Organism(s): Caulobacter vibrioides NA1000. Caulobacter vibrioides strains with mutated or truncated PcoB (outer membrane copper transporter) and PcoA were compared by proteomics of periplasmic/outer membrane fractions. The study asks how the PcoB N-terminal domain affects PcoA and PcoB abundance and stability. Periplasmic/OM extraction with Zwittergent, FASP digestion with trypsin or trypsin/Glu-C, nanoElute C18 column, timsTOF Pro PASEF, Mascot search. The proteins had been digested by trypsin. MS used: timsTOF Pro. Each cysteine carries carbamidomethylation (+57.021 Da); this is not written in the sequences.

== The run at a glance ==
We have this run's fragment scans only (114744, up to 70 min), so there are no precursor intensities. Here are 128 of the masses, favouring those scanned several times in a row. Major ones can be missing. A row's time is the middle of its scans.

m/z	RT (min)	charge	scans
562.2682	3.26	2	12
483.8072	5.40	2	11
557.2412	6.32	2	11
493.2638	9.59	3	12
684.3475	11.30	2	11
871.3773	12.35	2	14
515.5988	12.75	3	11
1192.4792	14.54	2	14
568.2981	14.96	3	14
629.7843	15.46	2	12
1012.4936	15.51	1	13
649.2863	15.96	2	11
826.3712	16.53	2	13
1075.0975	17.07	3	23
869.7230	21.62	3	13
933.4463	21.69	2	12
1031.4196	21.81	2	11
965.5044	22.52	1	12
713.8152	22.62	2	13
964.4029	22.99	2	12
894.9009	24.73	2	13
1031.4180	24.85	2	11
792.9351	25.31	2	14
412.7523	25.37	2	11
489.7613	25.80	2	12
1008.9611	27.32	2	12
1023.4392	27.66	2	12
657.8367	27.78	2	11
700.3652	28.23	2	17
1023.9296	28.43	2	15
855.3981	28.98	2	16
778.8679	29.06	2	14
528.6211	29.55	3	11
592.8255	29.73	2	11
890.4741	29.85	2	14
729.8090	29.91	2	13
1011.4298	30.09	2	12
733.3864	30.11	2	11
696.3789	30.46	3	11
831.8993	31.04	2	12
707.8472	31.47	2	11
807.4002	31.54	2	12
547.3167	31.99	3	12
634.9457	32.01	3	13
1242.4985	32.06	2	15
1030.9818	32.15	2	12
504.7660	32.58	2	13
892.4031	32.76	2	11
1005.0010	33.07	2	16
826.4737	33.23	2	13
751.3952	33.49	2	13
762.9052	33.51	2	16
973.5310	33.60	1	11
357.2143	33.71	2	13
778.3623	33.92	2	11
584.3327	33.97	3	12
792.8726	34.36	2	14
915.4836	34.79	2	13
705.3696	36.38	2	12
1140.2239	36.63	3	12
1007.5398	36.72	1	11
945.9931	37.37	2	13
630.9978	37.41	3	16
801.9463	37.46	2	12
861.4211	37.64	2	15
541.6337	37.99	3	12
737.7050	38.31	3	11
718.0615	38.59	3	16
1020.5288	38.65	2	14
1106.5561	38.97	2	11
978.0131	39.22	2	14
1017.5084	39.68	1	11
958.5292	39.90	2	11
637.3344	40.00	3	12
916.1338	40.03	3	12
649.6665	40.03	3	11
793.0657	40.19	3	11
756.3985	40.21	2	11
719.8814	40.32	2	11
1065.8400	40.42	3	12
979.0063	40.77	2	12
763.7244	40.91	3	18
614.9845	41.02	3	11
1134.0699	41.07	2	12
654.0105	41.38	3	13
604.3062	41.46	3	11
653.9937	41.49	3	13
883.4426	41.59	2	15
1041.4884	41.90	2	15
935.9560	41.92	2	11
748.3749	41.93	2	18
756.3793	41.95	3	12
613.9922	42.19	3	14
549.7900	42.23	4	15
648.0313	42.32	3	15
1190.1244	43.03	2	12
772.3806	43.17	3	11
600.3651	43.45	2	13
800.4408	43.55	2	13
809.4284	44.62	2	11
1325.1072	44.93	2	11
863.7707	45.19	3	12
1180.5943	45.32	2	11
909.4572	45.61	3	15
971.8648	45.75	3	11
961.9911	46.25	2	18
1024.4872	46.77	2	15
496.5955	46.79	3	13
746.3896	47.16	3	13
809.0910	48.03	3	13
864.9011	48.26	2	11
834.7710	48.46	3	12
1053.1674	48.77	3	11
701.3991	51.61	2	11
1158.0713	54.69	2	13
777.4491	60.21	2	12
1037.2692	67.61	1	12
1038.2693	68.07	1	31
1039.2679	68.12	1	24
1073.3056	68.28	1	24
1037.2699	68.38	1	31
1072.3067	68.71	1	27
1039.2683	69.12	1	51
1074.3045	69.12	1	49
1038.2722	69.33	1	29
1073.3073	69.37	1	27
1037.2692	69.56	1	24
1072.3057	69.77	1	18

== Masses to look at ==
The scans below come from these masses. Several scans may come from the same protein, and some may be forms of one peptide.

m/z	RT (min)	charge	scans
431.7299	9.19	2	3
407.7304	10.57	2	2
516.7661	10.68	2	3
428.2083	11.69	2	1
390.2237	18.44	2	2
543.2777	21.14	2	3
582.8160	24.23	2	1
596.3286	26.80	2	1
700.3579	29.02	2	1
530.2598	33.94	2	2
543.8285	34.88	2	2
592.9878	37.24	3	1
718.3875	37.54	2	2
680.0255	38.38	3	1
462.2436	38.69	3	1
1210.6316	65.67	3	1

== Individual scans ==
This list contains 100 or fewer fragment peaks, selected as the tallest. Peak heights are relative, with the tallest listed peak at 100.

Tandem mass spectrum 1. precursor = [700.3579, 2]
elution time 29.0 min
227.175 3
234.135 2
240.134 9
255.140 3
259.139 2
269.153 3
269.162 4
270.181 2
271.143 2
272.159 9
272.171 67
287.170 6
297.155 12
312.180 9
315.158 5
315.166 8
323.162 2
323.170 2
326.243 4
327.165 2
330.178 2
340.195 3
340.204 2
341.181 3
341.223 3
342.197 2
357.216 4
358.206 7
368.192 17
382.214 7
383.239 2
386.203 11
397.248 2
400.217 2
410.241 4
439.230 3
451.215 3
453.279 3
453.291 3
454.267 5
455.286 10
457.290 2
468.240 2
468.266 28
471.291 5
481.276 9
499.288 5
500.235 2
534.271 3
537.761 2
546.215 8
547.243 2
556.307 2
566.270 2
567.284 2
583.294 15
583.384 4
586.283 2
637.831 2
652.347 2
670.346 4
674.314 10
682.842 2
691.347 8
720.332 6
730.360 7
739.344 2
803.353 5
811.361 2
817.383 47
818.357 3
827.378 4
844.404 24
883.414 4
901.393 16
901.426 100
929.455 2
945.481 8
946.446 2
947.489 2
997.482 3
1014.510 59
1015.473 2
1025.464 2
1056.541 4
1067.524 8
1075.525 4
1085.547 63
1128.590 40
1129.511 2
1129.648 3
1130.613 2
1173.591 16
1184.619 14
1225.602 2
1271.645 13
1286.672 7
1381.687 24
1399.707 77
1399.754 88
Top candidate: GASVALGNFDGVHR
ID confidence: firm
Source protein: Riboflavin biosynthesis protein (CCNA_00740, A0A0H3C659)
Fragment assignments: a4+ 287.170, b4-H2O+ 297.155, y2+ 312.180, b4+ 315.166, a5+ 358.206, b5-H2O+ 368.192, b5+ 386.203, y8++ 451.215, y4+ 468.266, a6+ 471.291, b6-H2O+ 481.276, b6+ 499.288, y10-H2O++ 534.271, b7+ 556.307, y5-NH3+ 566.270, y5+ 583.294, b8-H2O+ 652.347, b8+ 670.346, precursor-H2O++ 691.347, y6+ 730.360, y7-NH3+ 827.378, y7+ 844.404, y8-H2O+ 883.414, y8+ 901.426, y9-NH3+ 997.482, y9+ 1014.510, y10-H2O+ 1067.524, y10+ 1085.547, y11+ 1184.619, b13+ 1225.602, y12+ 1271.645, precursor+ 1399.707
Probably mixed in: LLVEKPGEFDPR, 2+, precursor 700.38. Ions: b2+ 227.175, y2+ 272.171, b3+ 326.243, b4+ 455.286, b5+ 583.384, y6+ 720.332, y7+ 817.383, y8+ 945.481, b10+ 1128.590, y10+ 1173.591, y11+ 1286.672

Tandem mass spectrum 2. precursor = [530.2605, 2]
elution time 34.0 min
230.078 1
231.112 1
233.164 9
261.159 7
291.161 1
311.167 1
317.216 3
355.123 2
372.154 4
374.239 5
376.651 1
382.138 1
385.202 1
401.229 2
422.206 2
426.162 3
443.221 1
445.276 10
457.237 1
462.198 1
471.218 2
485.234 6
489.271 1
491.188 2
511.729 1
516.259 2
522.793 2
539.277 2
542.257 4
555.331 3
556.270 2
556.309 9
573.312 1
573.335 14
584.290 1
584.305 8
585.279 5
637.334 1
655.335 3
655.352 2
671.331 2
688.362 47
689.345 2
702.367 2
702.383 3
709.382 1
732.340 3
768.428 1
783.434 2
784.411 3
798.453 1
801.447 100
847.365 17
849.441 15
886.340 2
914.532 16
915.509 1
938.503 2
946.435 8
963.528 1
Top candidate: LVDFYMSGK
ID confidence: good
Source protein: NAD/mycothiol-dependent formaldehyde dehydrogenase (CCNA_03124, A0A0H3CBH0)
Fragment assignments: y4+ 422.206, y6+ 732.340, y7+ 847.365, y8+ 946.435

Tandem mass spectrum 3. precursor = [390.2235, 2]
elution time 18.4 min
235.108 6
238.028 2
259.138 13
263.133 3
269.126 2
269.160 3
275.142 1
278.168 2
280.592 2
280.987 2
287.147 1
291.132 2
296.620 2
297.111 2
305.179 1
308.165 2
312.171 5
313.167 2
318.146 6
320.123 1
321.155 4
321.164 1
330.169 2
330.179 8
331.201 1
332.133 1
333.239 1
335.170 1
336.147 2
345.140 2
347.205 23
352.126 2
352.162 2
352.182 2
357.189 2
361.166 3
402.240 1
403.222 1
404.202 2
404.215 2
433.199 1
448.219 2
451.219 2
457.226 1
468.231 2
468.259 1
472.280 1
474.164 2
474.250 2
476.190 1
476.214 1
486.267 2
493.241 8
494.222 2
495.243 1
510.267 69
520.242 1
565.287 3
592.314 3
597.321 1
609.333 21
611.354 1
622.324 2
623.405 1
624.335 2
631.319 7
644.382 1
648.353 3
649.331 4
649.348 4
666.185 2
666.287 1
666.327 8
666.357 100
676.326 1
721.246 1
Top candidate: LGVYATR
ID confidence: firm
Source protein: Riboflavin biosynthesis protein (CCNA_00740, A0A0H3C659)
Fragment assignments: internal-YA 235.108, y2-NH3+ 259.138, y3-NH3+ 330.179, y3+ 347.205, b5-H2O+ 486.267, y4-NH3+ 493.241, y4+ 510.267, y5-NH3+ 592.314, y5+ 609.333, y6-H2O+ 648.353, y6-NH3+ 649.331, y6+ 666.357

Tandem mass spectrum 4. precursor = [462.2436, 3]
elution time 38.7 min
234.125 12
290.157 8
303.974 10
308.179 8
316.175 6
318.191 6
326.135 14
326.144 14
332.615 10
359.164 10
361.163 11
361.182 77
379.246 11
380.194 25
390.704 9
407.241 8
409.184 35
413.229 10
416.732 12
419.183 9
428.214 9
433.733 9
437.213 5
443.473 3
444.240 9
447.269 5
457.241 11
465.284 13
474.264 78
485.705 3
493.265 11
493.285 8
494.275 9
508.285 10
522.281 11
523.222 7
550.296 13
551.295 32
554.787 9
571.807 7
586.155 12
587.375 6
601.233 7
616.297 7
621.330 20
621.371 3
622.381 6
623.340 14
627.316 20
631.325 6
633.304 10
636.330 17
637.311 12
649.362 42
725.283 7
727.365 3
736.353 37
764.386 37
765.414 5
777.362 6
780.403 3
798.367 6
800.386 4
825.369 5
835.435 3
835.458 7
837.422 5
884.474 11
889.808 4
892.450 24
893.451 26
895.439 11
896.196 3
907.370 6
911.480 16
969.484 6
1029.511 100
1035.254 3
Top candidate: IELHGVDFLGER
ID confidence: firm
Source protein: NAD/mycothiol-dependent formaldehyde dehydrogenase (CCNA_03124, A0A0H3CBH0)
Fragment assignments: y3+ 361.182, internal-ELH 380.194, internal-LHGV 407.241, internal-HGVD 409.184, internal-ELHG 437.213, y4-NH3+ 457.241, a4+ 465.284, y4+ 474.264, b4+ 493.285, b5+ 550.296, y10++ 571.807, y5+ 621.330, a6+ 621.371, y11-H2O++ 627.316, y11++ 636.330, b6+ 649.362, y6+ 736.353, b7+ 764.386, y7+ 835.435, y8+ 892.450, b8-H2O+ 893.451, y9+ 1029.511

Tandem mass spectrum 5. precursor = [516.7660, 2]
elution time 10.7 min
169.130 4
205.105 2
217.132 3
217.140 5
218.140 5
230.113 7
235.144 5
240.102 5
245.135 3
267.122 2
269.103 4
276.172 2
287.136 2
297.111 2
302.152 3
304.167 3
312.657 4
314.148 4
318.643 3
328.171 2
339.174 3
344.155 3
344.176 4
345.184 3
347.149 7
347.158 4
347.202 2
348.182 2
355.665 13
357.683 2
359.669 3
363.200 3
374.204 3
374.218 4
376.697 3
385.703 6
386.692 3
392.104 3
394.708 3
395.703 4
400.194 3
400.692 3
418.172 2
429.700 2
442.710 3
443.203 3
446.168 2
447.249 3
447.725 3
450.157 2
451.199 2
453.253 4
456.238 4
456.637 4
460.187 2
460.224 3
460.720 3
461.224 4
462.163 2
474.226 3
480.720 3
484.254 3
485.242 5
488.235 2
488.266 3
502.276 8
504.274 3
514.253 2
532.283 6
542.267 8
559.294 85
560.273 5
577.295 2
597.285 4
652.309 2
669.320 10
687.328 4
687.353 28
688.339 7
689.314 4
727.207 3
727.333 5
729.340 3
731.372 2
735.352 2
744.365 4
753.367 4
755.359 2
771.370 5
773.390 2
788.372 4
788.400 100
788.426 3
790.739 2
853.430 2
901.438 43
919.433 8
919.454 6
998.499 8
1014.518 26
Top candidate: LMTQGQQAR
ID confidence: firm
Source protein: Riboflavin biosynthesis protein (CCNA_00740, A0A0H3C659)
Fragment assignments: a2+ 217.140, internal-TQ 230.113, b2+ 245.135, internal-TQG 287.136, internal-QGQ 314.148, b3-H2O+ 328.171, y6++ 344.176, y3+ 374.218, y7-H2O++ 385.703, y7++ 394.708, internal-MTQG 418.172, y8++ 460.224, y4-NH3+ 485.242, y4+ 502.276, y5-NH3+ 542.267, y5+ 559.294, y6+ 687.353, y7-NH3+ 771.370, y7+ 788.400, y8-H2O+ 901.438, y8+ 919.433

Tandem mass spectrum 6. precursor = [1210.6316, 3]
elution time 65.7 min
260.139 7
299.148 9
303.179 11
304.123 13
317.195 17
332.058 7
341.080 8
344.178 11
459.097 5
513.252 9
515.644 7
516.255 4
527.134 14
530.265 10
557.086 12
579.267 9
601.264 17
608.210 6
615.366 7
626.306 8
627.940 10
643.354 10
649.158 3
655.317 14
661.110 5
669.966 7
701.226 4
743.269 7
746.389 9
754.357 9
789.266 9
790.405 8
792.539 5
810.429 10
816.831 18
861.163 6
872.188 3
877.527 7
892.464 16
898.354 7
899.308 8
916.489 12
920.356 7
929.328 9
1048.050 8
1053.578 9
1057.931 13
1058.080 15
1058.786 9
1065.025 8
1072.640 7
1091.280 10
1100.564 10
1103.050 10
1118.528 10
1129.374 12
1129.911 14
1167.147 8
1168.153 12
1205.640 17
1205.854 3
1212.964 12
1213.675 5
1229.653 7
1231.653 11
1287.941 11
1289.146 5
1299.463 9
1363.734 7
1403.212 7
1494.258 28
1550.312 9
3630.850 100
Top candidate: LETWLFDFDEDLYGQIIETDLVAFLRPELK as its M+1 isotope
ID confidence: tentative
Source protein: Riboflavin biosynthesis protein (CCNA_00740, A0A0H3C659), if the peptide is right
Fragment assignments: b3+ 344.178, b4+ 530.265, b5+ 643.354, b6+ 790.405, y9+ 1072.640, y20++ 1167.147, y21++ 1231.653, y26++ 1550.312

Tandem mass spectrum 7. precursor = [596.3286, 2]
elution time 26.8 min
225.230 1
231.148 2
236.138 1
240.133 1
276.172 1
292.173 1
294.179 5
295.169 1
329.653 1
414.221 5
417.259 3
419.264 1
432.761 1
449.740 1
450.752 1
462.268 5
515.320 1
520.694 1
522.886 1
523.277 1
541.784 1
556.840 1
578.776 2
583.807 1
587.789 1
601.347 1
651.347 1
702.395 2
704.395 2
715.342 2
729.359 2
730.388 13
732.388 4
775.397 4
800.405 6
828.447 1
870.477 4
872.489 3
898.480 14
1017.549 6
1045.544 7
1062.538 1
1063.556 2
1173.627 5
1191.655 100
Top candidate: LFRPSEPAFK
ID confidence: firm
Source protein: Riboflavin biosynthesis protein (CCNA_00740, A0A0H3C659)
Fragment assignments: y2-H2O+ 276.172, b5-H2O++ 292.173, y2+ 294.179, b7++ 414.221, b3+ 417.259, b8++ 449.740, y4+ 462.268, b9++ 523.277, b5+ 601.347, a6+ 702.395, b6+ 730.388, y7+ 775.397, a8+ 870.477, b8+ 898.480, a9+ 1017.549, b9+ 1045.544, precursor+ 1191.655

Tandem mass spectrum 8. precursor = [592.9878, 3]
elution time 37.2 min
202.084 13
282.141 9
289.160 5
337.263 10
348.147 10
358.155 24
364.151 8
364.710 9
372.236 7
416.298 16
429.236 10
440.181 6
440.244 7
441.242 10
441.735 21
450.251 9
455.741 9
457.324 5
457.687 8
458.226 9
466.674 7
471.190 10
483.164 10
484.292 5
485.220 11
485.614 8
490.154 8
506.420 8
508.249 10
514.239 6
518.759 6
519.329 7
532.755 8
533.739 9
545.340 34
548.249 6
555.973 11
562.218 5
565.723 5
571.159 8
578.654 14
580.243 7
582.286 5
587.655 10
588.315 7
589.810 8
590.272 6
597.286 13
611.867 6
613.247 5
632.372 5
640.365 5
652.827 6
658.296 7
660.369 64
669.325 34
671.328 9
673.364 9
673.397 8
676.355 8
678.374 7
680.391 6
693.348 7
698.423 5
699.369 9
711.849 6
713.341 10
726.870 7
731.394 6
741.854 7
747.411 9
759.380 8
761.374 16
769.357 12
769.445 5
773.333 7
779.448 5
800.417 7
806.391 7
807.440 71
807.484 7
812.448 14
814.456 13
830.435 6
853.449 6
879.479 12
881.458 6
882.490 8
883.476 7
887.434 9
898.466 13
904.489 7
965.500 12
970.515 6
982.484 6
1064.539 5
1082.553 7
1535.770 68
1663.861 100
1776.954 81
Top candidate: IKLEDVNSAFDELKR
ID confidence: firm
Source protein: NAD/mycothiol-dependent formaldehyde dehydrogenase (CCNA_03124, A0A0H3CBH0)
Fragment assignments: b3-H2O+ 337.263, y3+ 416.298, b8-H2O++ 441.242, b8-NH3++ 441.735, b8++ 450.251, y4+ 545.340, y10++ 589.810, y5+ 660.369, b6-H2O+ 680.391, y12++ 711.849, y13-H2O++ 759.380, y6+ 807.440, b7+ 812.448, b8-H2O+ 881.458, y8+ 965.500, b9+ 970.515, y13+ 1535.770, y14+ 1663.861, precursor+ 1776.954

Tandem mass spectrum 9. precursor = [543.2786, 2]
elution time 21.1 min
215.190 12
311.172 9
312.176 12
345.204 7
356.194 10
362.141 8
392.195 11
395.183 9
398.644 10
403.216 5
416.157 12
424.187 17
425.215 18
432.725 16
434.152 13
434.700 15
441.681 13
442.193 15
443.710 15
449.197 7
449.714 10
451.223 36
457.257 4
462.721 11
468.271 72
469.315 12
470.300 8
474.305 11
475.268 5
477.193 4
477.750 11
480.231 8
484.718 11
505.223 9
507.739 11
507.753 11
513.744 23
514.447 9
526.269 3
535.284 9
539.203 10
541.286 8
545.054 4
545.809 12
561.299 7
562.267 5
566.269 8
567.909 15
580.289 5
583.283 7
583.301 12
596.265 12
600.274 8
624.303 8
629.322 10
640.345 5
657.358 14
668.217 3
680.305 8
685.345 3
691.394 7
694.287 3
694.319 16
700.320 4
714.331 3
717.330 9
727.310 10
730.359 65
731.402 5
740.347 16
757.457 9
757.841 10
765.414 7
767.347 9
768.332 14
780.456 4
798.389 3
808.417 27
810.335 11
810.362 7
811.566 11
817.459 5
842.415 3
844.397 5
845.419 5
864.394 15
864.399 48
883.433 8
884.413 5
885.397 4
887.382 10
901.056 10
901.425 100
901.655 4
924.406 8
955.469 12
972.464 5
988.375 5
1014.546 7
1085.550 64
Relative to scan 1, the neutral mass is about 314.16 Da lighter. Recurring here: scan 1's y2+, y4+, y5+, y6+, y7+, y8+ and y8++. Shifted by that mass: scan 1's b8+ to 356.194 (b4+ here).
Top candidate: ALGNFDGVHR
ID confidence: firm
Source protein: Riboflavin biosynthesis protein (CCNA_00740, A0A0H3C659)
Fragment assignments: y2+ 312.176, b4+ 356.194, y8++ 451.223, y4+ 468.271, y9++ 507.753, y5-NH3+ 566.269, y5+ 583.301, b6-H2O+ 600.274, y6+ 730.359, y7+ 844.397, y8-H2O+ 883.433, y8-NH3+ 884.413, y8+ 901.425, precursor+ 1085.550

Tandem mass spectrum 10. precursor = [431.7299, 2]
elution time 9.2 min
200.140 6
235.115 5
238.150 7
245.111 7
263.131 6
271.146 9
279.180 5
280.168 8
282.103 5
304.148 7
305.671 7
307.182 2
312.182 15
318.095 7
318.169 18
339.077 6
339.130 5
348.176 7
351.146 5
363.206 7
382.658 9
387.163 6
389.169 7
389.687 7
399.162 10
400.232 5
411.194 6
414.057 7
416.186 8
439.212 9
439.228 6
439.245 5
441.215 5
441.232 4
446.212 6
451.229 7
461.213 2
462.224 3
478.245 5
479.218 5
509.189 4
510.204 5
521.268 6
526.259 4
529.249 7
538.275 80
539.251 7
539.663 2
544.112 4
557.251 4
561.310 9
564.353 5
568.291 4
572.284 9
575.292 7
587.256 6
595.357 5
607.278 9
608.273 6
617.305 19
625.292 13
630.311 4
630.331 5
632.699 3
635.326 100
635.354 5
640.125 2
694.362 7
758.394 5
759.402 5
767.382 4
Top candidate: NLPPEHR
ID confidence: good
Source protein: Riboflavin biosynthesis protein (CCNA_00740, A0A0H3C659)
Fragment assignments: a2+ 200.140, b3-H2O+ 307.182, y2+ 312.182, y5++ 318.169, y3+ 441.215, internal-PPEH 461.213, y4+ 538.275, y5-H2O+ 617.305, y5+ 635.326

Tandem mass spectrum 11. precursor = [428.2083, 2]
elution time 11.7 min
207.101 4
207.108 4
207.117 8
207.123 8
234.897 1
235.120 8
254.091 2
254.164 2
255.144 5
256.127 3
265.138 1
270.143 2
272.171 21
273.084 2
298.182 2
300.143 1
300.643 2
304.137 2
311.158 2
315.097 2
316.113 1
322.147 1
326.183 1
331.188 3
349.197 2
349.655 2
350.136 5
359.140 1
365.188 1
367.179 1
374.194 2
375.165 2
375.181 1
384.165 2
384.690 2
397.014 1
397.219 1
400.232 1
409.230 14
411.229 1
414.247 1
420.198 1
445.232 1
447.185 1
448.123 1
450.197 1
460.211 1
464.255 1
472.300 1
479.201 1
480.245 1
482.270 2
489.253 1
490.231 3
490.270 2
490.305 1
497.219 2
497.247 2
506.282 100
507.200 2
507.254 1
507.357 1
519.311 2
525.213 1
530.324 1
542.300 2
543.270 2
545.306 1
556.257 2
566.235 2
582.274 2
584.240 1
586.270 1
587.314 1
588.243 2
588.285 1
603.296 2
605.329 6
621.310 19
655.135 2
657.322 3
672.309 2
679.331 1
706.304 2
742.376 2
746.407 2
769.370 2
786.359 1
Top candidate: SFDPHPR
ID confidence: firm
Source protein: Riboflavin biosynthesis protein (CCNA_00740, A0A0H3C659)
Fragment assignments: internal-PH-CO 207.123, internal-PH 235.120, y2-NH3+ 255.144, y2+ 272.171, y5++ 311.158, b3+ 350.136, y6++ 384.690, y3+ 409.230, b4+ 447.185, y4-NH3+ 489.253, y4+ 506.282, b5-H2O+ 566.235, b5+ 584.240, y5-H2O+ 603.296, y5+ 621.310

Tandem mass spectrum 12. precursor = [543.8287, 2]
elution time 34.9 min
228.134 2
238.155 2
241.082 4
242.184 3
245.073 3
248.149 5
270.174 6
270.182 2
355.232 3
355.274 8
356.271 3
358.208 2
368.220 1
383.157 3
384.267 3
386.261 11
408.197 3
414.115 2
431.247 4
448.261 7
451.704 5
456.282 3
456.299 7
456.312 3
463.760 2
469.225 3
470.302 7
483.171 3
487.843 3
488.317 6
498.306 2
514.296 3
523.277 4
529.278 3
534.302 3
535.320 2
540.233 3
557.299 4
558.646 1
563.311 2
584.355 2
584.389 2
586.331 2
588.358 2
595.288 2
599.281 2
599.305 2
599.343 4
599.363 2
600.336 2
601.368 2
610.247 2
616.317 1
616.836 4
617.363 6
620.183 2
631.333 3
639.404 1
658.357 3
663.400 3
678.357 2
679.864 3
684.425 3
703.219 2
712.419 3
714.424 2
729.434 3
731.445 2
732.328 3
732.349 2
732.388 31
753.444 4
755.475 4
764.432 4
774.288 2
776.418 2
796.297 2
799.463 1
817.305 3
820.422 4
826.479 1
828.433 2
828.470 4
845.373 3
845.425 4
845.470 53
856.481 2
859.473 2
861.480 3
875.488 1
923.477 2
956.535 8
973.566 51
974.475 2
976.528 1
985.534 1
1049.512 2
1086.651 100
Top candidate: LKLDELISR
ID confidence: firm
Source protein: NAD/mycothiol-dependent formaldehyde dehydrogenase (CCNA_03124, A0A0H3CBH0)
Fragment assignments: b2+ 242.184, b3+ 355.274, y3-NH3+ 358.208, b8-NH3++ 448.261, b4+ 470.302, y4+ 488.317, precursor-NH3++ 535.320, b5+ 599.343, y5-NH3+ 600.336, y5+ 617.363, a6+ 684.425, b6+ 712.419, y6+ 732.388, y7-NH3+ 828.433, y7+ 845.470, y8-NH3+ 956.535, y8+ 973.566, precursor+ 1086.651

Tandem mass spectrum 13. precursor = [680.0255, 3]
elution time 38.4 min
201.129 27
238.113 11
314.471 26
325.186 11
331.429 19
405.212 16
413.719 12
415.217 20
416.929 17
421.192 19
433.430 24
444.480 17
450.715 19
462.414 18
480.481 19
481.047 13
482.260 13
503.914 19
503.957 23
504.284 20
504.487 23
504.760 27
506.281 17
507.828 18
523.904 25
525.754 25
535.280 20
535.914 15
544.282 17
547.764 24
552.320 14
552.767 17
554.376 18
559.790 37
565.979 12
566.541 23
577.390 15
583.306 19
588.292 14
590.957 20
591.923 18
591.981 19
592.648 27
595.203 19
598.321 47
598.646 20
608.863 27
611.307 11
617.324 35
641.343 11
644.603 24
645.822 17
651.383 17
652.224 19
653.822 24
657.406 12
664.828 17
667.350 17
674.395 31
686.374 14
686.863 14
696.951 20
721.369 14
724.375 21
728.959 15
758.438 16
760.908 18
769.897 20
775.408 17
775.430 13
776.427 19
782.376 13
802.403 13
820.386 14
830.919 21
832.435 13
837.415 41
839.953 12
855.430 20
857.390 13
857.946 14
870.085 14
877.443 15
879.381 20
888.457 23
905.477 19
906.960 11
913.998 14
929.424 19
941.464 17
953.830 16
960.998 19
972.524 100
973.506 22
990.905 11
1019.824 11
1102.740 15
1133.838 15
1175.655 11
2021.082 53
Top candidate: EVPGVANLGNNPTTGLVETR
ID confidence: good
Source protein: Riboflavin biosynthesis protein (CCNA_00740, A0A0H3C659)
Fragment assignments: y3+ 405.212, b5+ 482.260, y4+ 504.284, b6-H2O+ 535.280, y10++ 544.282, b7+ 667.350, y6+ 674.395, y13++ 686.374, y15-H2O++ 769.897, y7+ 775.430, y18++ 905.477

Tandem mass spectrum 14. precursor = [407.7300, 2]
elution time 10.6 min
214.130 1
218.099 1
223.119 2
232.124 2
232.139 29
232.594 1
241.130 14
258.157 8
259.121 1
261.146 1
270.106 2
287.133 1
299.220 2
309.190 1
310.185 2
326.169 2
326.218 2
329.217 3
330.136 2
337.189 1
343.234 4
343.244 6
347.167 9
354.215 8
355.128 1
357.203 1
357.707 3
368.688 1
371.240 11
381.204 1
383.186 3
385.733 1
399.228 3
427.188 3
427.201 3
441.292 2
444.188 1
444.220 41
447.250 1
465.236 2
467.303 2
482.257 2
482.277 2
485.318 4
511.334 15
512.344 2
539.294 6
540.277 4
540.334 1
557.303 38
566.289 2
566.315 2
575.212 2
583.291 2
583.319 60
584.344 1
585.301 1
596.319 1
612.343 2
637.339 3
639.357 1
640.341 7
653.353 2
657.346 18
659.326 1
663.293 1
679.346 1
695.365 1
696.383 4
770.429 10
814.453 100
Top candidate: TRLPDGR
ID confidence: firm
Source protein: Riboflavin biosynthesis protein (CCNA_00740, A0A0H3C659)
Fragment assignments: y2-H2O+ 214.130, y2+ 232.139, b2-NH3+ 241.130, b2+ 258.157, internal-PDG 270.106, internal-LPD 326.169, a3+ 343.244, y3+ 347.167, b3-NH3+ 354.215, y6++ 357.203, b3+ 371.240, y4+ 444.220, y5-H2O+ 539.294, y5-NH3+ 540.277, y5+ 557.303, b5-NH3+ 566.289, b5+ 583.319, a6+ 612.343, b6+ 640.341, y6-NH3+ 696.383, precursor+ 814.453

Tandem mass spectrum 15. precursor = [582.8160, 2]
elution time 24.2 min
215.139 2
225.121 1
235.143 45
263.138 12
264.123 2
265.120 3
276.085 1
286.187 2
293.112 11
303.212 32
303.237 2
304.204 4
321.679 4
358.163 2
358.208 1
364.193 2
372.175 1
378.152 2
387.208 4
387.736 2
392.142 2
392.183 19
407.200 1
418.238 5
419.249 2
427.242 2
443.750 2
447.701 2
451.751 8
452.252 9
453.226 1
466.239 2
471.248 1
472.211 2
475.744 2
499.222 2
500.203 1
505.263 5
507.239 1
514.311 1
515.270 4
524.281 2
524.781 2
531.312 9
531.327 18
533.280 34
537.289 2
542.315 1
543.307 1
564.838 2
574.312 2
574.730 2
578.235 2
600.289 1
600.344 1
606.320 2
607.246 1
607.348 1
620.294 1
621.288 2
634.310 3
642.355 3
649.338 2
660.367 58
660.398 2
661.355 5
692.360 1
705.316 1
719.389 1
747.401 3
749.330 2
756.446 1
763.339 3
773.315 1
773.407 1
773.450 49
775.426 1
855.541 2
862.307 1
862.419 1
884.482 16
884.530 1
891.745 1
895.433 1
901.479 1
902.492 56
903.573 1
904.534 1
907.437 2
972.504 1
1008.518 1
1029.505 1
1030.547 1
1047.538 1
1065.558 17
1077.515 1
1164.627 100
Top candidate: VYEIEIDKR
ID confidence: firm
Source protein: Glutamate racemase (murI, A0A0H3CCL4)
Fragment assignments: a2+ 235.143, b2+ 263.138, internal-YE-CO 265.120, y2-NH3+ 286.187, internal-YE 293.112, y2+ 303.212, y5-H2O++ 321.679, internal-EID 358.163, a3+ 364.193, internal-EIE 372.175, b3+ 392.183, y3+ 418.238, y7++ 451.751, y7++ isotope 452.252, internal-IEID 471.248, b4+ 505.263, y8-H2O++ 524.281, y8-H2O++ isotope 524.781, y4+ 531.327, y8++ 533.280, precursor-NH3++ 574.312, b5+ 634.310, y5-H2O+ 642.355, y5+ 660.367, b6+ 747.401, y6+ 773.450, b7+ 862.419, y7-H2O+ 884.482, y7+ 902.492, b8-H2O+ 972.504, y8-H2O+ 1047.538, y8+ 1065.558, precursor+ 1164.627

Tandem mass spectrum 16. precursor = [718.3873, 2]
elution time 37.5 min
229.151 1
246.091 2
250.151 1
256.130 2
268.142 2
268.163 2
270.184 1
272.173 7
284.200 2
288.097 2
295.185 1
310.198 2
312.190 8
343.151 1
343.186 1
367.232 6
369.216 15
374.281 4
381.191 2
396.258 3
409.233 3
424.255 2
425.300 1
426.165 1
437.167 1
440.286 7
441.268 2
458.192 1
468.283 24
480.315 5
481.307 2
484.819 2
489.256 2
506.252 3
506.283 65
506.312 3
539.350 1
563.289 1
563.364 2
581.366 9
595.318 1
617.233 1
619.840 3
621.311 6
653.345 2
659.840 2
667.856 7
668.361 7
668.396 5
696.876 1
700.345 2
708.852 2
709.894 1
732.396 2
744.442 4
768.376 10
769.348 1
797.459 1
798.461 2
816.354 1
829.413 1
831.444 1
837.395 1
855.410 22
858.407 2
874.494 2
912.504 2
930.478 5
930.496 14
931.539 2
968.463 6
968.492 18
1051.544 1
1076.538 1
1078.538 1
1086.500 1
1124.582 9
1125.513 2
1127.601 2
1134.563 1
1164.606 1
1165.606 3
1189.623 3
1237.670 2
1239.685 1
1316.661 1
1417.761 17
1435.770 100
Relative to scan 11, this peptide measures about 580.36 Da heavier. Shared peaks include that scan's y2+, y3+, y4+ and y5+. Moved by the same mass: that scan's b3+ to 930.496 (b9+ here), b5+ to 1164.606 (b11+ here).
Top candidate: TPLGVISFDPHPR
ID confidence: firm
Source protein: Riboflavin biosynthesis protein (CCNA_00740, A0A0H3C659)
Fragment assignments: y2+ 272.173, a3+ 284.200, b3+ 312.190, internal-PLGV 367.232, b4+ 369.216, y3+ 409.233, a5+ 440.286, b5+ 468.283, internal-PLGVI 480.315, y4-NH3+ 489.256, y4+ 506.283, b6-H2O+ 563.364, b6+ 581.366, y5+ 621.311, y12++ 667.856, y12++ isotope 668.361, b7+ 668.396, y6+ 768.376, b8-H2O+ 797.459, y7-H2O+ 837.395, y7+ 855.410, b9+ 930.496, y8+ 968.492, y10+ 1124.582, b11+ 1164.606, y11+ 1237.670, precursor+ 1435.770

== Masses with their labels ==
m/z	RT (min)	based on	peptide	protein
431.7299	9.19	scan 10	NLPPEHR	Riboflavin biosynthesis protein (A0A0H3C659)
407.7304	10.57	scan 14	TRLPDGR	Riboflavin biosynthesis protein (A0A0H3C659)
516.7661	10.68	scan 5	LMTQGQQAR	Riboflavin biosynthesis protein (A0A0H3C659)
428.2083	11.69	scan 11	SFDPHPR	Riboflavin biosynthesis protein (A0A0H3C659)
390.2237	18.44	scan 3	LGVYATR	Riboflavin biosynthesis protein (A0A0H3C659)
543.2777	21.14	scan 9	ALGNFDGVHR	Riboflavin biosynthesis protein (A0A0H3C659)
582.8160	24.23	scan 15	VYEIEIDKR	murI
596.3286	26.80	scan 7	LFRPSEPAFK	Riboflavin biosynthesis protein (A0A0H3C659)
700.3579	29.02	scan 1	GASVALGNFDGVHR	Riboflavin biosynthesis protein (A0A0H3C659)
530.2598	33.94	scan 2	LVDFYMSGK	NAD/mycothiol-dependent formaldehyde dehydrogenase (A0A0H3CBH0)
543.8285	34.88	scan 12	LKLDELISR	NAD/mycothiol-dependent formaldehyde dehydrogenase (A0A0H3CBH0)
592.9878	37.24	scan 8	IKLEDVNSAFDELKR	NAD/mycothiol-dependent formaldehyde dehydrogenase (A0A0H3CBH0)
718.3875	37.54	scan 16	TPLGVISFDPHPR	Riboflavin biosynthesis protein (A0A0H3C659)
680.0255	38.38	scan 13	EVPGVANLGNNPTTGLVETR	Riboflavin biosynthesis protein (A0A0H3C659)
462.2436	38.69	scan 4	IELHGVDFLGER	NAD/mycothiol-dependent formaldehyde dehydrogenase (A0A0H3CBH0)
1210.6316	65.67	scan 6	LETWLFDFDEDLYGQIIETDLVAFLRPELK as its M+1 isotope (uncertain)	Riboflavin biosynthesis protein (A0A0H3C659), if the peptide is right

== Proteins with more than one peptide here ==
- Scans 1, 3, 5, 7, 9, 10, 11, 13, 14 and 16: 10 peptides of Riboflavin biosynthesis protein (CCNA_00740, A0A0H3C659). These scans cover residues 11-31, 49-61, 63-81 and 224-257 of its 313 residues. Scan 6 may belong here too.
- Scans 2, 4, 8 and 12: 4 peptides of NAD/mycothiol-dependent formaldehyde dehydrogenase (CCNA_03124, A0A0H3CBH0). These scans cover residues 292-303, 322-339 and 341-355 of its 366 residues.